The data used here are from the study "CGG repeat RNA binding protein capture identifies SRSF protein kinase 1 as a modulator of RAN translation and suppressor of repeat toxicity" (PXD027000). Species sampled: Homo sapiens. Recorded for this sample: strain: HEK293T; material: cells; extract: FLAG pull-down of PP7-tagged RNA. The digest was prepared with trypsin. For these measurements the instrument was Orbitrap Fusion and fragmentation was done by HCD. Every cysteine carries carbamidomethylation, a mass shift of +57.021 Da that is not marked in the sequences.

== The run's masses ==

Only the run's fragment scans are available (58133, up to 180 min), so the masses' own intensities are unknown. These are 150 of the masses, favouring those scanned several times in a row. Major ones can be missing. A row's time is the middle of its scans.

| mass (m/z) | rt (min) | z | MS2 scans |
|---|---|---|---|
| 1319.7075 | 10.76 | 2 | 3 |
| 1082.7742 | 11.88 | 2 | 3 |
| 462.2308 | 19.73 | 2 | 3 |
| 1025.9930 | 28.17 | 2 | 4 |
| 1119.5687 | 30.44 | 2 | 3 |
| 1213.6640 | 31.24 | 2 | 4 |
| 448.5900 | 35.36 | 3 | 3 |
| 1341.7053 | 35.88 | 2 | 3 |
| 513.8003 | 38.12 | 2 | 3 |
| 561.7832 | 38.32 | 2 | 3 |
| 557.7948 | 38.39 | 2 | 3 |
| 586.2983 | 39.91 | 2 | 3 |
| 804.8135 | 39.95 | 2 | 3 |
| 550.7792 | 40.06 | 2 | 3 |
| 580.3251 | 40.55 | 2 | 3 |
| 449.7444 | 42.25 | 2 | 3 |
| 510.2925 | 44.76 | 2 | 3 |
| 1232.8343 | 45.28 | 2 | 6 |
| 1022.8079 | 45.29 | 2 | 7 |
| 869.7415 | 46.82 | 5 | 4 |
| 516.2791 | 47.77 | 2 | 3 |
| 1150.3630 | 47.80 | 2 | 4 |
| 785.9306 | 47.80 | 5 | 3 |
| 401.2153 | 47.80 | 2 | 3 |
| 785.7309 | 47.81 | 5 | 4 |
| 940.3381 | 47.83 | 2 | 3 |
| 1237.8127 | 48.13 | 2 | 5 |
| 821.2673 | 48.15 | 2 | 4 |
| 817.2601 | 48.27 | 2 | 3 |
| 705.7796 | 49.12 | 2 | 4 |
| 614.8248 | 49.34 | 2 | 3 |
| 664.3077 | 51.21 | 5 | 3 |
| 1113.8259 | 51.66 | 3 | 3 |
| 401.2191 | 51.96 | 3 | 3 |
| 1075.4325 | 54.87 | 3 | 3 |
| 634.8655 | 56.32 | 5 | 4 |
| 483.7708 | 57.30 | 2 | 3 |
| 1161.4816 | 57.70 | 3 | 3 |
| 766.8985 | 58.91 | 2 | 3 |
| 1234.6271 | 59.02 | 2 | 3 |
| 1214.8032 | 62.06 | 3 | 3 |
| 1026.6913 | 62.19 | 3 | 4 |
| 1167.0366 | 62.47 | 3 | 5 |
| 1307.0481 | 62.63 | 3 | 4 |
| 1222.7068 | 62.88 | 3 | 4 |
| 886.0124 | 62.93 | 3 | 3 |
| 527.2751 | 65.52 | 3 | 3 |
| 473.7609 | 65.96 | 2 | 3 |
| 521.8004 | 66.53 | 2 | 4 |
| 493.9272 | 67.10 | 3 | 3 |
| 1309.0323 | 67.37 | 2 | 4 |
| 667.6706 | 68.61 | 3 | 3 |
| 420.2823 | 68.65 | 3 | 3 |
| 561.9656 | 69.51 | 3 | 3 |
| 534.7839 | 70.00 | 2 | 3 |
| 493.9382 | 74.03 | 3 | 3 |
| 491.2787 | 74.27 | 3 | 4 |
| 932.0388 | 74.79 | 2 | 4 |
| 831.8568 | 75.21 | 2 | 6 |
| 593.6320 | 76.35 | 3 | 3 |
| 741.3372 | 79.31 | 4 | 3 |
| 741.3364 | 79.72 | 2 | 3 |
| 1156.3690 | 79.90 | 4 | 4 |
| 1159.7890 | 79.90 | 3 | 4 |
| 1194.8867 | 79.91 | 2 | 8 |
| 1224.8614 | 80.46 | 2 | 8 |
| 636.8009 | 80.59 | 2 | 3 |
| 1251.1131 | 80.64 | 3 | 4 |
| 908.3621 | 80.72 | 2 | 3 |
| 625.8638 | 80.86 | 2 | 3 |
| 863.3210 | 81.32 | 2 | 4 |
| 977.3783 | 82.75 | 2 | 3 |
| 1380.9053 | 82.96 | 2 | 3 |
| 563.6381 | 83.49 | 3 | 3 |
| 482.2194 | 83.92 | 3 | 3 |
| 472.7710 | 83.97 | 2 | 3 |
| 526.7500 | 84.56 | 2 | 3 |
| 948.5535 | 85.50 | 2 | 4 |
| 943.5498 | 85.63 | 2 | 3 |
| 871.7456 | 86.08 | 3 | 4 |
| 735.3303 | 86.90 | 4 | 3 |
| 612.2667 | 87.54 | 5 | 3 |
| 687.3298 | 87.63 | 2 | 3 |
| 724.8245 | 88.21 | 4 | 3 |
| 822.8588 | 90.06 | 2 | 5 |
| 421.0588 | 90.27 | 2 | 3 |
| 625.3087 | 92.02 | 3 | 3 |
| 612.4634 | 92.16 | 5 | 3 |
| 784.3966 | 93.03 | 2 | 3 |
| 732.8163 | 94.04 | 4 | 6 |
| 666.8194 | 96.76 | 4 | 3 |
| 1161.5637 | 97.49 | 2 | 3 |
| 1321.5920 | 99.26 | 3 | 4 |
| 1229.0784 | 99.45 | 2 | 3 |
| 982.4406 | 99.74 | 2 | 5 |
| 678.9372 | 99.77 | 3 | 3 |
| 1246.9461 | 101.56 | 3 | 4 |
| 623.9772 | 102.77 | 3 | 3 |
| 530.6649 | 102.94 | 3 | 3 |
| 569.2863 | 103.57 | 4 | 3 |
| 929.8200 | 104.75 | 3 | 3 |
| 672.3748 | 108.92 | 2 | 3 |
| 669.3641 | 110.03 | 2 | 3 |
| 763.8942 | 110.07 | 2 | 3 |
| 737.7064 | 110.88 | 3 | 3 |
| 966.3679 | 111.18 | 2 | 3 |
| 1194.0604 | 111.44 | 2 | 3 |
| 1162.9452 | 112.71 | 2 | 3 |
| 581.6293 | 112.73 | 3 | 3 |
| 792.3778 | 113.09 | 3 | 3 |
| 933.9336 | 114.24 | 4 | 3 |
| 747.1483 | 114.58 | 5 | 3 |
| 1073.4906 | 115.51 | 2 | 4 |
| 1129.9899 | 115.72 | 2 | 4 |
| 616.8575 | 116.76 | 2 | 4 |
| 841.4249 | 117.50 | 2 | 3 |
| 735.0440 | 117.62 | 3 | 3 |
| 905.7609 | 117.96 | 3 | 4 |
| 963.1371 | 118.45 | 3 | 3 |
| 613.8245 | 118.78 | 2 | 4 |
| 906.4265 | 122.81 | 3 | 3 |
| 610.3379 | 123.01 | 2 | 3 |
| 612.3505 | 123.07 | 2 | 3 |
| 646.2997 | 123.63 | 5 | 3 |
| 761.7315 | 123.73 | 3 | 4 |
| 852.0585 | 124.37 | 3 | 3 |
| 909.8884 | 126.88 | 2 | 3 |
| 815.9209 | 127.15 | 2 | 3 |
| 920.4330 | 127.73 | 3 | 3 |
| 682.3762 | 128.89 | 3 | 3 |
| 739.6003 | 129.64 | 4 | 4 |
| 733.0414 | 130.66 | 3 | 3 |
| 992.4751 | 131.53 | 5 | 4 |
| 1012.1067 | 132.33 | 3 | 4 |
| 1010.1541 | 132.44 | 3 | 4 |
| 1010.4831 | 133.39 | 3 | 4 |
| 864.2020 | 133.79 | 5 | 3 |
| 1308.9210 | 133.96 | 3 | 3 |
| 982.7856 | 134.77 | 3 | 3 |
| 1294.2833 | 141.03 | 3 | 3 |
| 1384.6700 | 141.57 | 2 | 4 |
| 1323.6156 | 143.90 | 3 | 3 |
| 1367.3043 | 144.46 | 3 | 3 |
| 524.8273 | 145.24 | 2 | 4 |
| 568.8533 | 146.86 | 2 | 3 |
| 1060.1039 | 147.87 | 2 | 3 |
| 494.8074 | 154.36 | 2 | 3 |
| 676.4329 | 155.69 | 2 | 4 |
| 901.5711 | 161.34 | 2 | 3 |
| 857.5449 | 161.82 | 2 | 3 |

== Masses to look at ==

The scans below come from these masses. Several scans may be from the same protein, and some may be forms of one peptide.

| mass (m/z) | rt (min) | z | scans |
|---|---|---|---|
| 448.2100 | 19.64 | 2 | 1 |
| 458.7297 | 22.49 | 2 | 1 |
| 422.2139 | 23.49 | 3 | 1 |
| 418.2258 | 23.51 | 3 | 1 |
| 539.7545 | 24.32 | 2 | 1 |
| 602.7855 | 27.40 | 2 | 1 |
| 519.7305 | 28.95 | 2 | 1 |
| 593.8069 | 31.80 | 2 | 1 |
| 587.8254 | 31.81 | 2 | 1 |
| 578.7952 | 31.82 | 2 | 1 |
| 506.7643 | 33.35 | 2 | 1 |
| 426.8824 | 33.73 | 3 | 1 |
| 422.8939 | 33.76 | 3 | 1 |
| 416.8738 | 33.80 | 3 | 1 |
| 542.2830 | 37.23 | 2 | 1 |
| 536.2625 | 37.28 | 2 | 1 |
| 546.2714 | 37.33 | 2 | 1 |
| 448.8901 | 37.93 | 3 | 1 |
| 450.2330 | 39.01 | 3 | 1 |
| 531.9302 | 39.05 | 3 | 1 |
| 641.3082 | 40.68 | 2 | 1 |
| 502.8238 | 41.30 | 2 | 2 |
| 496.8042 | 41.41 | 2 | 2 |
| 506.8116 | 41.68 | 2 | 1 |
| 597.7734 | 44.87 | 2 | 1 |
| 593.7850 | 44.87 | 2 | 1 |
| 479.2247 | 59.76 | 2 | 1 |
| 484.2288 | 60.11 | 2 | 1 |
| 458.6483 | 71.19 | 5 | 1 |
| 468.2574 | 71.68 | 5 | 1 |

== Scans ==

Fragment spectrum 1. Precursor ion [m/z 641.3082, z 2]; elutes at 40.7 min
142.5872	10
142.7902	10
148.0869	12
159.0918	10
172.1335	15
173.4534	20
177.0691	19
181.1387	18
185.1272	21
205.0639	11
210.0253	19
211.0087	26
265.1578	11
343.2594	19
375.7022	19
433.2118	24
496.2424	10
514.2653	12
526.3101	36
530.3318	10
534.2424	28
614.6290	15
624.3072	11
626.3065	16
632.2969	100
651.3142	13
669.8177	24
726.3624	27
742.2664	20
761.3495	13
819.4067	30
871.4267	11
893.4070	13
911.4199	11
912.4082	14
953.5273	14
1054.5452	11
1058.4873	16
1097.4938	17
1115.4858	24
Marked peaks: 185.1272: y1 +R[+10.0083]; 632.2969: y5; 761.3495: y6 +E; 1058.4873: y9 +PAE; 1115.4858: y10 +G; 911.4199: b9; 1097.4938: b10 +W; 893.4070: b9-H2O; 159.0918: immonium W
Sequences that fit:
#1 R[+10.0083]GPAEESSSWR[+10.0083] [near certain, 99%]

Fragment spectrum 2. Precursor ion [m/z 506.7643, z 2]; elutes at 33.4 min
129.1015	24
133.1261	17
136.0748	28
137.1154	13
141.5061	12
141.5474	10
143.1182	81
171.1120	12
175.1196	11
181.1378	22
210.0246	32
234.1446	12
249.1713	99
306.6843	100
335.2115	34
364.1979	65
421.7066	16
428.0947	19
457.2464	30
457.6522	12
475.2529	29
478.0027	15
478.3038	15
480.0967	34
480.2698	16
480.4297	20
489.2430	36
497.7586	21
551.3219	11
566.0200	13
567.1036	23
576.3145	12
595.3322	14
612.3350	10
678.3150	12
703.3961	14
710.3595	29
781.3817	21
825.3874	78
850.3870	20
Marked peaks: 181.1378: y1 +R[+6.0201]; 335.2115: y3 +GP; 249.1713: y4++ +R[+6.0201]; 306.6843: y5++ +D; 364.1979: y6++ +D; 421.7066: y7++ +D; 171.1120: b2 +GL; 678.3150: b6; 595.3322: y5-NH3; 710.3595: y6-NH3; 825.3874: y7-NH3; 143.1182: a2; 497.7586: prec-H2O++
Sequences that fit:
#1 GLDDDR[+6.0201]GPR[+6.0201] [near certain, 99%]

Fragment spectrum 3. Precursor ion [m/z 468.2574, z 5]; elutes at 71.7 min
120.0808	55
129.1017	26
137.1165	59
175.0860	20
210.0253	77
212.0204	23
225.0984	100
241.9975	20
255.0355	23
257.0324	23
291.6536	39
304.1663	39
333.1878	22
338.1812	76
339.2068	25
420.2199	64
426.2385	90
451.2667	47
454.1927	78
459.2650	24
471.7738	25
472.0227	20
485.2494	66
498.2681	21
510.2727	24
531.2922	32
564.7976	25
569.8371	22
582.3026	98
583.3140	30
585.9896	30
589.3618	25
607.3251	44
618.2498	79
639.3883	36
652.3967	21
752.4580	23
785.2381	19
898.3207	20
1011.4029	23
Marked peaks: 485.2494: y4; 582.3026: y5 +P; 291.6536: y5++; 454.1927: b4; 585.9896: b15+++
Sequences that fit:
#1 R[+10.0083]GDDSR[+10.0083]PGPWR[+10.0083]PLVK[+8.0142]PGGWR[+10.0083] [toss-up, 40%]

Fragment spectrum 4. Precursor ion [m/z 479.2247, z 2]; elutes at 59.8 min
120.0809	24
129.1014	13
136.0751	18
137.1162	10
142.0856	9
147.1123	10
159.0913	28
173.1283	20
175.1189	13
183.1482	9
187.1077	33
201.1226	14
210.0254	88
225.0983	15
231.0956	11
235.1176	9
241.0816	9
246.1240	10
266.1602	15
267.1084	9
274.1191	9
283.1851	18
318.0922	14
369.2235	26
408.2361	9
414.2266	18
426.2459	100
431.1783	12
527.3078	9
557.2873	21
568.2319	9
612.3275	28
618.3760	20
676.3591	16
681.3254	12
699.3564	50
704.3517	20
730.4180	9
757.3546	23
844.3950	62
Marked peaks: 175.1189: y1 +R; 369.2235: y3 +PP; 426.2459: y4 +G; 612.3275: y5 +W; 699.3564: y6 +S; 408.2361: y4-H2O; 241.0816: b2-H2O; 231.0956: a2; 159.0913: immonium W
Sequences that fit:
#1 EESWGPPR [near certain, 99%]

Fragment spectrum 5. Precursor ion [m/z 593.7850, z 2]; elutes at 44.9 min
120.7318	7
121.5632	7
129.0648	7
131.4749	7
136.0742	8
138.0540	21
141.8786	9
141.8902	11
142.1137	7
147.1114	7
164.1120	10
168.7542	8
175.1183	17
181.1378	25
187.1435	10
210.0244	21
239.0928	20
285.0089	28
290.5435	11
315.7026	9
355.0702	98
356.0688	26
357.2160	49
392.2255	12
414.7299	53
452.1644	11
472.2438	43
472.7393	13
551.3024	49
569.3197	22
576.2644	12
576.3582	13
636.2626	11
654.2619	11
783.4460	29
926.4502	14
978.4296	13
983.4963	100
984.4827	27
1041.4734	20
Marked peaks: 181.1378: y1 +R[+6.0201]; 551.3024: y4 +PSW; 357.2160: y5++ +R[+6.0201]; 414.7299: y6++ +D; 472.2438: y7++ +D; 129.0648: b2 +GA; 636.2626: b6; 164.1120: y1-NH3; 926.4502: y7-NH3; 1041.4734: y8-NH3
Sequences that fit:
#1 GADDDR[+6.0201]PSWR[+6.0201] [near certain, 99%]

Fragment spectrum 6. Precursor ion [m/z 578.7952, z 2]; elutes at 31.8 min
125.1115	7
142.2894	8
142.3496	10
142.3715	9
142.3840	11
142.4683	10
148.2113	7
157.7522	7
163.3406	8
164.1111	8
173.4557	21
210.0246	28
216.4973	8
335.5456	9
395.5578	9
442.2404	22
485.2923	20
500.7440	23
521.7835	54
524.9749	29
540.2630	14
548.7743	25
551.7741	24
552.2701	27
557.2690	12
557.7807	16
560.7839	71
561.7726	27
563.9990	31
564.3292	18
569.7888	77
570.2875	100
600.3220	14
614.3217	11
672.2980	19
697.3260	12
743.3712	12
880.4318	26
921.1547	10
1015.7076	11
Marked peaks: 485.2923: y4; 600.3220: y5 +D; 500.7440: y9++; 442.2404: b4; 557.2690: b5 +D; 672.2980: b6 +D; 569.7888: prec-H2O++; 570.2875: prec-NH3++
Sequences that fit:
#1 RGLDDDRGPR [very likely, 90%]

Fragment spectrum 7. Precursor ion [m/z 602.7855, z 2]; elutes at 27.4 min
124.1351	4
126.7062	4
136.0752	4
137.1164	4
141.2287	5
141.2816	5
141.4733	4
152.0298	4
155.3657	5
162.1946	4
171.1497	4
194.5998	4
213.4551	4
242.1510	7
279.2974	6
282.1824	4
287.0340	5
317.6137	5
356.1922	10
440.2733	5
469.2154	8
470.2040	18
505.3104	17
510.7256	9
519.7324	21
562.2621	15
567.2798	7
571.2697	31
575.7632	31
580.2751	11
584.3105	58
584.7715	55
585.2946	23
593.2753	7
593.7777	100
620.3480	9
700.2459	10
Marked peaks: 282.1824: y2 +PR[+10.0083]; 505.3104: y4 +R[+10.0083]G; 620.3480: y5 +D; 519.7324: y9++; 470.2040: b4; 700.2459: b6 +DD; 510.7256: b9++ +R[+10.0083]GP; 593.7777: prec-H2O++
Sequences that fit:
#1 R[+10.0083]GMDDDR[+10.0083]GPR[+10.0083] [near certain, 99%]

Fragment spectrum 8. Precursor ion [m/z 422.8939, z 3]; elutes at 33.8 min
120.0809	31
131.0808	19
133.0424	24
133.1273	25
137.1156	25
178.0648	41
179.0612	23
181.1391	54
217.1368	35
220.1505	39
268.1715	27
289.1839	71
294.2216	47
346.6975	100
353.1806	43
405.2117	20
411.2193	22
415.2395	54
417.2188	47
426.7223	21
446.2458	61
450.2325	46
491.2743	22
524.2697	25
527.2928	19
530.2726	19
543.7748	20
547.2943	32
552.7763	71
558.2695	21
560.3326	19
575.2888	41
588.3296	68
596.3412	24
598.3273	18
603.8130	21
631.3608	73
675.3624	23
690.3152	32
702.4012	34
Marked peaks: 181.1391: y1 +R[+6.0201]; 268.1715: y2 +S; 415.2395: y3 +F; 289.1839: y4++ +R[+6.0201]; 346.6975: y5++ +D; 411.2193: y6++ +E; 524.2697: y8++ +PE; 552.7763: y9++ +G; 220.1505: b2 +R[+6.0201]G; 446.2458: b4 +PE; 575.2888: b5 +E; 690.3152: b6 +D; 426.7223: b7++ +R[+6.0201]; 543.7748: b9++ +FS; 560.3326: y4-NH3; 675.3624: y5-NH3; 547.2943: a5; 417.2188: prec-NH3+++; 120.0809: immonium F
Sequences that fit:
#1 R[+6.0201]GPEEDR[+6.0201]FSR[+6.0201] [near certain, 99%]

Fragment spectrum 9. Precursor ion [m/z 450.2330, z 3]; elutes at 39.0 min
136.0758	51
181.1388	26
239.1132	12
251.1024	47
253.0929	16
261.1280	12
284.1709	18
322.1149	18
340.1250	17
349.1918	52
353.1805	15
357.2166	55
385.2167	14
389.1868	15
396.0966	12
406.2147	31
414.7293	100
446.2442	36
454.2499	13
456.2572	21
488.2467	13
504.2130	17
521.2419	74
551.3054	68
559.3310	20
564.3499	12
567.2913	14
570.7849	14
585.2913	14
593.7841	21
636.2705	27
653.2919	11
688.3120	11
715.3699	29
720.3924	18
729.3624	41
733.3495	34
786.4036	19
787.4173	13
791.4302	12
Against scan 5, this peptide measures about 162.12 Da heavier. The peaks in common include scan 5's y1, y4, y5++ and y6++.
Marked peaks: 181.1388: y1 +R[+6.0201]; 454.2499: y3 +SW; 551.3054: y4 +P; 357.2166: y5++ +R[+6.0201]; 414.7293: y6++ +D; 593.7841: y10++; 406.2147: b4; 521.2419: b5 +D; 261.1280: b5++; 636.2705: b6 +D; 389.1868: b4-NH3; 504.2130: b5-NH3
Sequences that fit:
#1 R[+6.0201]GADDDR[+6.0201]PSWR[+6.0201] [near certain, 99%]

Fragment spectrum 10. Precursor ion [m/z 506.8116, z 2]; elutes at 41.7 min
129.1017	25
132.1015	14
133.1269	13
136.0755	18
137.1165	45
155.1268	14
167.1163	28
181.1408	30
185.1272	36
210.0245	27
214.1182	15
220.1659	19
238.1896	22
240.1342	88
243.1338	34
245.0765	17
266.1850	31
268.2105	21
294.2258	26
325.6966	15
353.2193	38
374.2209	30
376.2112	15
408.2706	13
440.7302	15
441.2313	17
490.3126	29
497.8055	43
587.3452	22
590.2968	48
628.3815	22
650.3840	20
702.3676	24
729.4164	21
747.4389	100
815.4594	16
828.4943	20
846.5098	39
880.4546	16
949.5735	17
Marked peaks: 185.1272: y1 +R[+10.0083]; 650.3840: y6; 325.6966: y6++; 747.4389: y7 +P; 374.2209: y7++; 846.5098: y8 +V; 266.1850: b2 +R[+10.0083]V; 628.3815: b6; 828.4943: b8 +LS; 167.1163: y1-H2O; 238.1896: a2; 497.8055: prec-H2O++
Sequences that fit:
#1 R[+10.0083]VPPPALSR[+10.0083] [near certain, 99%]

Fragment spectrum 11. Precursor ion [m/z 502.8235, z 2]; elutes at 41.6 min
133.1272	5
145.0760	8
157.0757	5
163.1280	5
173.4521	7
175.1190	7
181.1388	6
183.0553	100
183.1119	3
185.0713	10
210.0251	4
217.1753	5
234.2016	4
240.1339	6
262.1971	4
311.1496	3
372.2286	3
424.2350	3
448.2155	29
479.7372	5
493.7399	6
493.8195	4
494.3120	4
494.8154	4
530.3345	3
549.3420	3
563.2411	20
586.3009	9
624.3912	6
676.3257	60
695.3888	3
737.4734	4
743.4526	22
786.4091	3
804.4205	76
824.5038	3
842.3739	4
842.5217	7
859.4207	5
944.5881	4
Marked peaks: 181.1388: y1 +R[+6.0201]; 549.3420: y5; 743.4526: y7 +PP; 372.2286: y7++; 842.5217: y8 +V; 262.1971: b2 +R[+6.0201]V; 624.3912: b6; 737.4734: b7 +L; 824.5038: b8 +S; 163.1280: y1-H2O; 234.2016: a2; 493.8195: prec-H2O++; 494.3120: prec-NH3++; 494.8154: prec-NH3++ isotope
Sequences that fit:
#1 R[+6.0201]VPPPALSR[+6.0201] [very likely, 90%]

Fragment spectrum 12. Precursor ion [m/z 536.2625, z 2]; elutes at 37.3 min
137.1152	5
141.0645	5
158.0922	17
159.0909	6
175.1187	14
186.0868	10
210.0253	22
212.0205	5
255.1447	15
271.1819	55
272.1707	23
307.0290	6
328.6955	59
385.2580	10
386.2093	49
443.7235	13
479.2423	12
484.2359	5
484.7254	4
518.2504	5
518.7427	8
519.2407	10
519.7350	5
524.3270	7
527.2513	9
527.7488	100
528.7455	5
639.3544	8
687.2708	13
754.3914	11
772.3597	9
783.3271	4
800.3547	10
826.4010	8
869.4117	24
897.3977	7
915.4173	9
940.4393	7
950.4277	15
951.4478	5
Marked peaks: 175.1187: y1 +R; 272.1707: y2 +P; 385.2580: y3 +I; 271.1819: y4++ +R; 328.6955: y5++ +D; 386.2093: y6++ +D; 443.7235: y7++ +D; 479.2423: y8++ +A; 186.0868: b2 +NA; 687.2708: b6; 800.3547: b7 +I; 897.3977: b8 +P; 255.1447: y2-NH3; 524.3270: y4-NH3; 639.3544: y5-NH3; 754.3914: y6-NH3; 869.4117: y7-NH3; 940.4393: y8-NH3; 783.3271: b7-NH3; 158.0922: a2; 772.3597: a7; 527.2513: prec-H2O++; 527.7488: prec-NH3++
Sequences that fit:
#1 NADDDRIPR [near certain, 99%]

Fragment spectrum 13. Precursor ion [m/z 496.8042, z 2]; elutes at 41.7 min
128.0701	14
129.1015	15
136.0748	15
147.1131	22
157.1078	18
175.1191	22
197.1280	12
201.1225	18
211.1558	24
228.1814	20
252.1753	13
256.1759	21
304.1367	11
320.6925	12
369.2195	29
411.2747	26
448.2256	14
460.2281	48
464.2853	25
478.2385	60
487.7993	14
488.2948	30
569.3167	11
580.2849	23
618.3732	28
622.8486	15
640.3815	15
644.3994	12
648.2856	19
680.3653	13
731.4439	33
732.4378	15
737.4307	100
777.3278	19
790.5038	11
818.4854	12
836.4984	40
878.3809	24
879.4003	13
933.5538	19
Marked peaks: 175.1191: y1 +R; 640.3815: y6; 320.6925: y6++; 737.4307: y7 +P; 369.2195: y7++; 836.4984: y8 +V; 256.1759: b2 +RV; 618.3732: b6; 818.4854: b8 +LS; 157.1078: y1-H2O; 228.1814: a2; 487.7993: prec-H2O++; 488.2948: prec-NH3++; 197.1280: internal VP; 201.1225: internal LS
Sequences that fit:
#1 RVPPPALSR [near certain, 99%]

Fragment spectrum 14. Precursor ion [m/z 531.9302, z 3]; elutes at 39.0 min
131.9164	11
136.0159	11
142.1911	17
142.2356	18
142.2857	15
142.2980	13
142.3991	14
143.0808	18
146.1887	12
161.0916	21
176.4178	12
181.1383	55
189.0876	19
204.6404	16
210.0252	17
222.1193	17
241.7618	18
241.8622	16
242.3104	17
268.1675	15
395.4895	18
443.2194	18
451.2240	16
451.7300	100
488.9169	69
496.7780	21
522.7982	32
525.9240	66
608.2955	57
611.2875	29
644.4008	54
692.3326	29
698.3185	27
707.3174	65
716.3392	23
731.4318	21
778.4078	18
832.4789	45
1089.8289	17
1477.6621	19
Marked peaks: 181.1383: y1 +R[+6.0201]; 611.2875: y4 +EWD; 451.7300: y6++ +ER[+6.0201]; 608.2955: y9++ +PSE; 488.9169: y11+++ +SR[+6.0201]; 692.3326: b6; 707.3174: b11++; 443.2194: y6-NH3++; 698.3185: b11-H2O++; 189.0876: a2; 525.9240: prec-H2O+++
Sequences that fit:
#1 ESR[+6.0201]PSEER[+6.0201]EWDR[+6.0201] [toss-up, 45%]

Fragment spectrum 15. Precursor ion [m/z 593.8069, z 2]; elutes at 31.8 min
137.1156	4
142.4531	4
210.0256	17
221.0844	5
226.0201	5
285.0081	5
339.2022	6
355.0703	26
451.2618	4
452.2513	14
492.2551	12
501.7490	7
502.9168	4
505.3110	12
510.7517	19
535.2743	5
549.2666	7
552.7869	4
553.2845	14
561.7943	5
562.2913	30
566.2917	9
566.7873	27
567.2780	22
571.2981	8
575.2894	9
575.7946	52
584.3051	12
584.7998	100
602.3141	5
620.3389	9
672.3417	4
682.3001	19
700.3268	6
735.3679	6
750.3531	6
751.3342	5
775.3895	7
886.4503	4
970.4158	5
Marked peaks: 339.2022: y3 +GPR[+10.0083]; 505.3110: y4 +R[+10.0083]; 620.3389: y5 +D; 735.3679: y6 +D; 510.7517: y9++ +GLD; 452.2513: b4; 567.2780: b5 +D; 682.3001: b6 +D; 501.7490: b9++ +R[+10.0083]GP; 549.2666: b5-H2O; 584.7998: prec-H2O++
Sequences that fit:
#1 R[+10.0083]GLDDDR[+10.0083]GPR[+10.0083] [near certain, 99%]

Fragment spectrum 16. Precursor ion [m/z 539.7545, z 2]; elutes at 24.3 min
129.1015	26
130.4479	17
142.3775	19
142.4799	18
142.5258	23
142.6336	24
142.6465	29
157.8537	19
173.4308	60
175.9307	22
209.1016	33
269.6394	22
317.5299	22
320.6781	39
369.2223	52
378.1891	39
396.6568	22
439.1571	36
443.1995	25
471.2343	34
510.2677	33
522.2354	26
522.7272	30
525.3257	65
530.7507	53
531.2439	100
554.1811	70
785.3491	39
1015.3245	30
Marked peaks: 369.2223: y3 +PPR; 525.3257: y4 +R; 320.6781: y5++ +D; 378.1891: y6++ +D; 471.2343: y8++ +AD; 209.1016: b2 +HA; 439.1571: b4 +DD; 554.1811: b5 +D; 530.7507: prec-H2O++; 531.2439: prec-NH3++
Sequences that fit:
#1 HADDDRPPR [near certain, 99%]

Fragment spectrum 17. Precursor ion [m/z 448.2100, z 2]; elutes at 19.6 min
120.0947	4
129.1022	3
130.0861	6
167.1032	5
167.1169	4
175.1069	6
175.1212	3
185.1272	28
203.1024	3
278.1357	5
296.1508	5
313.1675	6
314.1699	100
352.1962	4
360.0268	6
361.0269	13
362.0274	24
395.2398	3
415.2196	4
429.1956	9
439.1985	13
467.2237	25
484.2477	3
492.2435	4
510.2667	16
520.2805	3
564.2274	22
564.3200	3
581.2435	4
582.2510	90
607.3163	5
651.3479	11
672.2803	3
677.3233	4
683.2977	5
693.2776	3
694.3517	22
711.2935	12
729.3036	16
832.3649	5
Marked peaks: 185.1272: y1 +R[+10.0083]; 314.1699: y2 +E; 429.1956: y3 +D; 672.2803: y6 +GAD; 729.3036: y7 +G; 352.1962: b4; 467.2237: b5 +D; 582.2510: b6 +D; 711.2935: b7 +E; 167.1169: y1-H2O; 693.2776: b7-H2O; 683.2977: a7
Sequences that fit:
#1 R[+10.0083]GGADDER[+10.0083] [near certain, 99%]

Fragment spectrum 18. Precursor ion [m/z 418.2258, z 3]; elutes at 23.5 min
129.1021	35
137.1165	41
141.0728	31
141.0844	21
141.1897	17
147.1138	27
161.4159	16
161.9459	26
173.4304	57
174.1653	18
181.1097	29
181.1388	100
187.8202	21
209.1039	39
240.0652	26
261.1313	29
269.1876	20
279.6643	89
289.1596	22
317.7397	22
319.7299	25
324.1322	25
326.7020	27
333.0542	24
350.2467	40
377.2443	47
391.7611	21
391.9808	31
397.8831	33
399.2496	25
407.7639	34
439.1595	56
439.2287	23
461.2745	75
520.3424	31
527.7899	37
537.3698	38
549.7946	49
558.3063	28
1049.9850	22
Against scan 16, this peptide measures about 174.16 Da heavier. Recurring here: scan 16's b2 and b4. Moved by the same mass, divided by the ion's charge: scan 16's y5++ to 407.7639 (y6++ here), y8++ to 558.3063 (y9++ here).
Marked peaks: 181.1388: y1 +R[+6.0201]; 537.3698: y4 +PPR[+6.0201]; 269.1876: y4++; 350.2467: y5++ +R[+6.0201]; 407.7639: y6++ +D; 558.3063: y9++ +ADD; 209.1039: b2 +HA; 324.1322: b3 +D; 439.1595: b4 +D; 520.3424: y4-NH3; 399.2496: y6-NH3++; 549.7946: y9-NH3++; 181.1097: a2
Sequences that fit:
#1 HADDDR[+6.0201]PPR[+6.0201]R[+6.0201] [near certain, 99%]

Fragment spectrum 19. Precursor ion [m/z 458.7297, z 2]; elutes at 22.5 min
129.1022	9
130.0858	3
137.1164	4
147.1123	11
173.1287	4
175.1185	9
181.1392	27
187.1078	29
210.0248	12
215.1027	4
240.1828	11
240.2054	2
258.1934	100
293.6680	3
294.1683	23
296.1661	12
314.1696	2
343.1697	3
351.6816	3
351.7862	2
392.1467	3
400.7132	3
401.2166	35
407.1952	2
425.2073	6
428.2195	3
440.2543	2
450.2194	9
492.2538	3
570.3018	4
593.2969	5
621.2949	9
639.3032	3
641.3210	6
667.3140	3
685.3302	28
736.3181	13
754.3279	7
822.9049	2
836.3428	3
Marked peaks: 181.1392: y1 +R[+6.0201]; 296.1661: y2 +D; 425.2073: y3 +E; 294.1683: y4++ +R[+6.0201]; 351.6816: y5++ +D; 401.2166: y6++ +V; 215.1027: b2 +DV; 492.2538: b4 +DR[+6.0201]; 621.2949: b5 +E; 736.3181: b6 +D; 407.1952: y3-H2O; 570.3018: y4-NH3; 685.3302: y5-NH3; 343.1697: y5-NH3++; 187.1078: a2; 593.2969: a5; 450.2194: prec-NH3++
Sequences that fit:
#1 DVDR[+6.0201]EDR[+6.0201] [near certain, 99%]

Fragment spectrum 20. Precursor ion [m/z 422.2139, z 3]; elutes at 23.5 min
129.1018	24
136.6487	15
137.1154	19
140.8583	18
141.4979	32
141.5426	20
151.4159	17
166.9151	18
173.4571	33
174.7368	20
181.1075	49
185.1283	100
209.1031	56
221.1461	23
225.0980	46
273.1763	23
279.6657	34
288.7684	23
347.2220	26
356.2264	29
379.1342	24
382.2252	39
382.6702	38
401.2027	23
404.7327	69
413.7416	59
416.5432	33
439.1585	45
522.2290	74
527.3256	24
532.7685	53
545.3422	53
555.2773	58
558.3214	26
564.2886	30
Compared with scan 18, the neutral mass is about 11.96 Da heavier. The peaks in common include scan 18's b2 and b4. Moved by the same mass, divided by the ion's charge: scan 18's y5++ to 356.2264, y6++ to 413.7416, y9++ to 564.2886.
Marked peaks: 185.1283: y1 +R[+10.0083]; 545.3422: y4 +PPR[+10.0083]; 273.1763: y4++; 356.2264: y5++ +R[+10.0083]; 413.7416: y6++ +D; 564.2886: y9++ +ADD; 209.1031: b2 +HA; 439.1585: b4 +DD; 404.7327: y6-H2O++; 555.2773: y9-H2O++; 181.1075: a2; 416.5432: prec-NH3+++
Sequences that fit:
#1 HADDDR[+10.0083]PPR[+10.0083]R[+10.0083] [near certain, 99%]

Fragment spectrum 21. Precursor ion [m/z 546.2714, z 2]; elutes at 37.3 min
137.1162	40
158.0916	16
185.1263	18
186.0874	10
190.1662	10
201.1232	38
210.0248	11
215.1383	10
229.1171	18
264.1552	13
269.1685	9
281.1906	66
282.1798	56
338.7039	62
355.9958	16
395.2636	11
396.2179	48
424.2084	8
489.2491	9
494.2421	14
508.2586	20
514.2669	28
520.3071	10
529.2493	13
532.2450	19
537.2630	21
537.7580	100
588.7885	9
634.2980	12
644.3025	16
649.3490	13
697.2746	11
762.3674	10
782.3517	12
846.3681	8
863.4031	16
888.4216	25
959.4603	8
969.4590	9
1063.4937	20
Compared with scan 12, this peptide measures about 20.02 Da heavier. Shared peaks include that scan's b2. Shifted by that mass, divided by the ion's charge: scan 12's y4++ to 281.1906, y5++ to 338.7039, y6++ to 396.2179, y8++ to 489.2491.
Marked peaks: 185.1263: y1 +R[+10.0083]; 282.1798: y2 +P; 395.2636: y3 +I; 281.1906: y4++ +R[+10.0083]; 338.7039: y5++ +D; 396.2179: y6++ +D; 489.2491: y8++ +AD; 186.0874: b2 +NA; 697.2746: b6; 158.0916: a2; 537.2630: prec-H2O++; 537.7580: prec-NH3++
Sequences that fit:
#1 NADDDR[+10.0083]IPR[+10.0083] [near certain, 99%]

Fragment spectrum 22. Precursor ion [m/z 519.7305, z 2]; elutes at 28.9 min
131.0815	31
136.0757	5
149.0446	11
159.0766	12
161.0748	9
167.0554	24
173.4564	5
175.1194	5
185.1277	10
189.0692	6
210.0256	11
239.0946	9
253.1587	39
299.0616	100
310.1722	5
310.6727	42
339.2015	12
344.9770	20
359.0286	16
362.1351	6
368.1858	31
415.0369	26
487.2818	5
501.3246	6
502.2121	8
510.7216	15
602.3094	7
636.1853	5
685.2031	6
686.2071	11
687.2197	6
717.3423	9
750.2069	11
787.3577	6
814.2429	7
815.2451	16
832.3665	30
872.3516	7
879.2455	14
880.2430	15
Marked peaks: 185.1277: y1 +R[+10.0083]; 339.2015: y3 +GP; 253.1587: y4++ +R[+10.0083]; 310.6727: y5++ +D; 368.1858: y6++ +D; 189.0692: b2 +GM; 161.0748: a2; 510.7216: prec-H2O++
Sequences that fit:
#1 GMDDDR[+10.0083]GPR[+10.0083] [near certain, 99%]

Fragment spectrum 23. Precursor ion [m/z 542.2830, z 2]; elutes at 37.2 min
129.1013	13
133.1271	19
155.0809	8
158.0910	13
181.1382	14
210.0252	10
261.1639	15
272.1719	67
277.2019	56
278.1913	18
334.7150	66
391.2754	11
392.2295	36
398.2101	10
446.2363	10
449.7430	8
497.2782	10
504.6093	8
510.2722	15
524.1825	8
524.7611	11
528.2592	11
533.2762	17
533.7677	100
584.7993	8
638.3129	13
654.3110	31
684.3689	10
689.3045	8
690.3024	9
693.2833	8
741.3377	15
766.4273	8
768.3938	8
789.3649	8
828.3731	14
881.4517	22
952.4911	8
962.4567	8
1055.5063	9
Against scan 12, this peptide measures about 12.04 Da heavier. Moved by the same mass, divided by the ion's charge: that scan's y4++ to 277.2019, y5++ to 334.7150, y6++ to 392.2295, y7++ to 449.7430.
Marked peaks: 181.1382: y1 +R[+6.0201]; 278.1913: y2 +P; 391.2754: y3 +I; 277.2019: y4++ +R[+6.0201]; 334.7150: y5++ +D; 392.2295: y6++ +D; 449.7430: y7++ +D; 693.2833: b6; 261.1639: y2-NH3; 766.4273: y6-NH3; 881.4517: y7-NH3; 952.4911: y8-NH3; 158.0910: a2; 533.2762: prec-H2O++; 533.7677: prec-NH3++
Sequences that fit:
#1 NADDDR[+6.0201]IPR[+6.0201] [near certain, 99%]

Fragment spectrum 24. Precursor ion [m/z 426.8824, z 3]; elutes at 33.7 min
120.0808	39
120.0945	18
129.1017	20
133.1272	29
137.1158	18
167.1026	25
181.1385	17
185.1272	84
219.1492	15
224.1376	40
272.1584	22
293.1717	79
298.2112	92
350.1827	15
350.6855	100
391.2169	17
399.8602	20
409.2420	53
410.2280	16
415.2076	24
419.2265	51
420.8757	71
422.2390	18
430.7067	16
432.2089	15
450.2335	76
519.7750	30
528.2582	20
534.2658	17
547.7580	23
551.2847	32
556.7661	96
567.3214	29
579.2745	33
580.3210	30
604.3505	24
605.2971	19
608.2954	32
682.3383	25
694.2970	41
Marked peaks: 185.1272: y1 +R[+10.0083]; 272.1584: y2 +S; 419.2265: y3 +F; 293.1717: y4++ +R[+10.0083]; 350.6855: y5++ +D; 415.2076: y6++ +E; 528.2582: y8++ +PE; 556.7661: y9++ +G; 224.1376: b2 +R[+10.0083]G; 450.2335: b4 +PE; 579.2745: b5 +E; 694.2970: b6 +D; 430.7067: b7++ +R[+10.0083]; 547.7580: b9++ +FS; 567.3214: y4-H2O; 422.2390: a4; 420.8757: prec-H2O+++; 120.0808: immonium F
Sequences that fit:
#1 R[+10.0083]GPEEDR[+10.0083]FSR[+10.0083] [near certain, 99%]

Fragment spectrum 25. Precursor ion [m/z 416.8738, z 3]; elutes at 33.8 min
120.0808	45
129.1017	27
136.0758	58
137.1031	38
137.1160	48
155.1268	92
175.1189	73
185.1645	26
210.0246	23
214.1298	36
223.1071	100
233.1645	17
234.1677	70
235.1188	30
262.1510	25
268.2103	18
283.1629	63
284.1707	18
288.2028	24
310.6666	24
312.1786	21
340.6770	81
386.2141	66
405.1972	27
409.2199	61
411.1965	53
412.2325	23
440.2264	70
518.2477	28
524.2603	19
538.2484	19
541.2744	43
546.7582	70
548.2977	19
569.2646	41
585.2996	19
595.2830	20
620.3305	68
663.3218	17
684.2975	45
Marked peaks: 175.1189: y1 +R; 262.1510: y2 +S; 409.2199: y3 +F; 283.1629: y4++ +R; 340.6770: y5++ +D; 405.1972: y6++ +E; 518.2477: y8++ +PE; 546.7582: y9++ +G; 214.1298: b2 +RG; 440.2264: b4 +PE; 569.2646: b5 +E; 684.2975: b6 +D; 548.2977: y4-NH3; 663.3218: y5-NH3; 538.2484: y9-NH3++; 412.2325: a4; 541.2744: a5; 411.1965: prec-NH3+++; 120.0808: immonium F
Sequences that fit:
#1 RGPEEDRFSR [near certain, 99%]

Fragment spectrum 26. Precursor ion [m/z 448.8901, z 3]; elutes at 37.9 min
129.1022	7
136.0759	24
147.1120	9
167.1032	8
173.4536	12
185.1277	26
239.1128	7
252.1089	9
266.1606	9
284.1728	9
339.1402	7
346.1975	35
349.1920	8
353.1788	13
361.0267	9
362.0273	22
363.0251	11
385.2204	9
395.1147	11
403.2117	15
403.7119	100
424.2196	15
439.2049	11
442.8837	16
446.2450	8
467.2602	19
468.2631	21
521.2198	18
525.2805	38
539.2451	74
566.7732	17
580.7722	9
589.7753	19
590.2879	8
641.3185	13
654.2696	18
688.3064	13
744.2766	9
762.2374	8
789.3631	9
Marked peaks: 185.1277: y1 +R[+10.0083]; 468.2631: y3 +PW; 525.2805: y4 +G; 346.1975: y5++ +R[+10.0083]; 403.7119: y6++ +D; 589.7753: y10++; 424.2196: b4; 539.2451: b5 +D; 654.2696: b6 +D; 439.2049: b8++ +R[+10.0083]G; 580.7722: b10++ +PW; 442.8837: prec-H2O+++
Sequences that fit:
#1 R[+10.0083]GAEDDR[+10.0083]GPWR[+10.0083] [near certain, 99%]

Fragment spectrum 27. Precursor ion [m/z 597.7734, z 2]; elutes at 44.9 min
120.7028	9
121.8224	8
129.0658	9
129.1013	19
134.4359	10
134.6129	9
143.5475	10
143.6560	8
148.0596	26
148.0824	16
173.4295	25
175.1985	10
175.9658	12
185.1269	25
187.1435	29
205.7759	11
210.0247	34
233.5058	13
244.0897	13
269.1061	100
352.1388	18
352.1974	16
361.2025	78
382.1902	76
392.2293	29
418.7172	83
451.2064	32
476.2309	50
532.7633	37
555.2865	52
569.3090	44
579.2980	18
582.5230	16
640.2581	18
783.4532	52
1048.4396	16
Against scan 5, this peptide measures about 7.98 Da heavier. Recurring here: scan 5's b2. Moved by the same mass, divided by the ion's charge: that scan's y5++ to 361.2025, y6++ to 418.7172, y7++ to 476.2309.
Marked peaks: 185.1269: y1 +R[+10.0083]; 555.2865: y4 +PSW; 361.2025: y5++ +R[+10.0083]; 418.7172: y6++ +D; 476.2309: y7++ +D; 129.0658: b2 +GA; 244.0897: b3 +D; 640.2581: b6 +DDR[+10.0083]; 352.1974: y5-H2O++
Sequences that fit:
#1 GADDDR[+10.0083]PSWR[+10.0083] [near certain, 99%]

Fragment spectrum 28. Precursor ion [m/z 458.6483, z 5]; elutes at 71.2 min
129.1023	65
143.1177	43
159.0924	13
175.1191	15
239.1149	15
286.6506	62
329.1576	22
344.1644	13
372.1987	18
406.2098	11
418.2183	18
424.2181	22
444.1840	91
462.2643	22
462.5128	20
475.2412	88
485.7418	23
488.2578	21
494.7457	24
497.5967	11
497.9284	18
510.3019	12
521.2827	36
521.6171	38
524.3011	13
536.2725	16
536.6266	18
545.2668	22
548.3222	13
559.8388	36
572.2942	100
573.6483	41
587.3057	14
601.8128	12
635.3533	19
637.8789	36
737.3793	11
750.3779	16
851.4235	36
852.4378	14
Marked peaks: 175.1191: y1 +R; 418.2183: y3 +GW; 475.2412: y4 +G; 572.2942: y5 +P; 286.6506: y5++; 329.1576: b3 +RGD; 444.1840: b4 +D; 344.1644: b6++ +SR; 497.5967: b13+++; 159.0924: immonium W; 497.9284: b13+++ isotope
Sequences that fit:
#1 RGDDSRPGPWRPLVKPGGWR [very likely, 90%]

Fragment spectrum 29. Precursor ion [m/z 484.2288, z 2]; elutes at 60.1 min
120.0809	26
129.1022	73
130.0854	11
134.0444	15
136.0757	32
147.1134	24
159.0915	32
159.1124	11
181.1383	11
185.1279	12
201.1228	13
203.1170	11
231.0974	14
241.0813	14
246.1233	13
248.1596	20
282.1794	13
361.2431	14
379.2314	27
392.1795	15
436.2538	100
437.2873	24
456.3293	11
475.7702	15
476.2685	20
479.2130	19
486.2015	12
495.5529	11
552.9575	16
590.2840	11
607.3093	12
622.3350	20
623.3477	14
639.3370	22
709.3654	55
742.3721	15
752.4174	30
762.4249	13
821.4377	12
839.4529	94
Against scan 4, the neutral mass is about 10.01 Da heavier. Shifted by that mass: that scan's y1 to 185.1279, y3 to 379.2314, y4 to 436.2538, y5 to 622.3350, y6 to 709.3654.
Marked peaks: 185.1279: y1 +R[+10.0083]; 282.1794: y2 +P; 379.2314: y3 +P; 436.2538: y4 +G; 622.3350: y5 +W; 709.3654: y6 +S; 241.0813: b2-H2O; 231.0974: a2; 159.0915: immonium W
Sequences that fit:
#1 EESWGPPR[+10.0083] [near certain, 99%]

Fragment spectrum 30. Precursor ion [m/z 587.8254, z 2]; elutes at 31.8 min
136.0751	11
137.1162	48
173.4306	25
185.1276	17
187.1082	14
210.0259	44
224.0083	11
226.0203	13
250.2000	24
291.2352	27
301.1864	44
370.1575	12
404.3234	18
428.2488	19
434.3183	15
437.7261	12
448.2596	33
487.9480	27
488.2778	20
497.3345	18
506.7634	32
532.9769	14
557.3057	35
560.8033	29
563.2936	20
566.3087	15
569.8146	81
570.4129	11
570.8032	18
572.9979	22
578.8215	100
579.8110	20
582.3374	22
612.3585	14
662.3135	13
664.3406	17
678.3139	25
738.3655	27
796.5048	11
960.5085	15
Marked peaks: 497.3345: y4; 612.3585: y5 +D; 506.7634: y9++; 448.2596: b4; 563.2936: b5 +D; 678.3139: b6 +D; 578.8215: prec-H2O++
Sequences that fit:
#1 R[+6.0201]GLDDDR[+6.0201]GPR[+6.0201] [toss-up, 40%]

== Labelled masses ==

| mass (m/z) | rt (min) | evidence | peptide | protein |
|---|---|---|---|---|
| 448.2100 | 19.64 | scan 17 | R[+10.0083]GGADDER[+10.0083] | EIF3A |
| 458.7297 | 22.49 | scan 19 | DVDR[+6.0201]EDR[+6.0201] | EIF3A |
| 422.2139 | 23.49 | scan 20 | HADDDR[+10.0083]PPR[+10.0083]R[+10.0083] | EIF3A |
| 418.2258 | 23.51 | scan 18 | HADDDR[+6.0201]PPR[+6.0201]R[+6.0201] | EIF3A |
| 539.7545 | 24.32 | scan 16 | HADDDRPPR | EIF3A |
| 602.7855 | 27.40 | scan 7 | R[+10.0083]GMDDDR[+10.0083]GPR[+10.0083] | EIF3A |
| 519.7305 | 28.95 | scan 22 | GMDDDR[+10.0083]GPR[+10.0083] | EIF3A |
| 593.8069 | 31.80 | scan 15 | R[+10.0083]GLDDDR[+10.0083]GPR[+10.0083] | EIF3A |
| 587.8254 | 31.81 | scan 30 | R[+6.0201]GLDDDR[+6.0201]GPR[+6.0201] (only a guess) | EIF3A, if the peptide is right |
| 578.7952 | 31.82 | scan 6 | RGLDDDRGPR | EIF3A |
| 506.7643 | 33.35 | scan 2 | GLDDDR[+6.0201]GPR[+6.0201] | EIF3A |
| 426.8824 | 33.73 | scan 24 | R[+10.0083]GPEEDR[+10.0083]FSR[+10.0083] | EIF3A |
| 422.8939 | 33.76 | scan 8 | R[+6.0201]GPEEDR[+6.0201]FSR[+6.0201] | EIF3A |
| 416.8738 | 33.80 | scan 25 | RGPEEDRFSR | EIF3A |
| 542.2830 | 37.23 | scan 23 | NADDDR[+6.0201]IPR[+6.0201] | EIF3A |
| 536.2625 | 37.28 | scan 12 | NADDDRIPR | EIF3A |
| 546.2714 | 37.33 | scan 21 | NADDDR[+10.0083]IPR[+10.0083] | EIF3A |
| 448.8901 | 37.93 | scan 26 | R[+10.0083]GAEDDR[+10.0083]GPWR[+10.0083] | EIF3A |
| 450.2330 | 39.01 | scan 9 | R[+6.0201]GADDDR[+6.0201]PSWR[+6.0201] | EIF3A |
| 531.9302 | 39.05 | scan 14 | ESR[+6.0201]PSEER[+6.0201]EWDR[+6.0201] (only a guess) | EIF3A, if the peptide is right |
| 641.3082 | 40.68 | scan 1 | R[+10.0083]GPAEESSSWR[+10.0083] | EIF3A |
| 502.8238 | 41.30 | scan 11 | R[+6.0201]VPPPALSR[+6.0201] | EIF3A |
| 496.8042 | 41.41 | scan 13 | RVPPPALSR | EIF3A |
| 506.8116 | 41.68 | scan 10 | R[+10.0083]VPPPALSR[+10.0083] | EIF3A |
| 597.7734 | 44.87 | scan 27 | GADDDR[+10.0083]PSWR[+10.0083] | EIF3A |
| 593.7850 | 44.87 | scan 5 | GADDDR[+6.0201]PSWR[+6.0201] | EIF3A |
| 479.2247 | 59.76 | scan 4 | EESWGPPR | EIF3A |
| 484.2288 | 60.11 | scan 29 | EESWGPPR[+10.0083] | EIF3A |
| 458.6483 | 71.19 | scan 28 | RGDDSRPGPWRPLVKPGGWR | EIF3A |
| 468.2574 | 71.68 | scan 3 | R[+10.0083]GDDSR[+10.0083]PGPWR[+10.0083]PLVK[+8.0142]PGGWR[+10.0083] (only a guess) | EIF3A, if the peptide is right |

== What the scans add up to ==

- Scans 1, 2, 4, 5, 6, 7, 8, 9, 10, 11, 12, 13, 15, 16, 17, 18, 19, 20, 21, 22, 23, 24, 25, 26, 27, 28 and 29: 17 peptides of Eukaryotic translation initiation factor 3 subunit A (EIF3A, Q14152). These scans cover residues 960-990, 1011-1020, 1050-1057, 1071-1080, 1122-1141, 1160-1179, 1186-1193, 1232-1238, 1250-1260 and 1329-1337 of its 1382 residues. Scans 3, 14 and 30 may belong here too.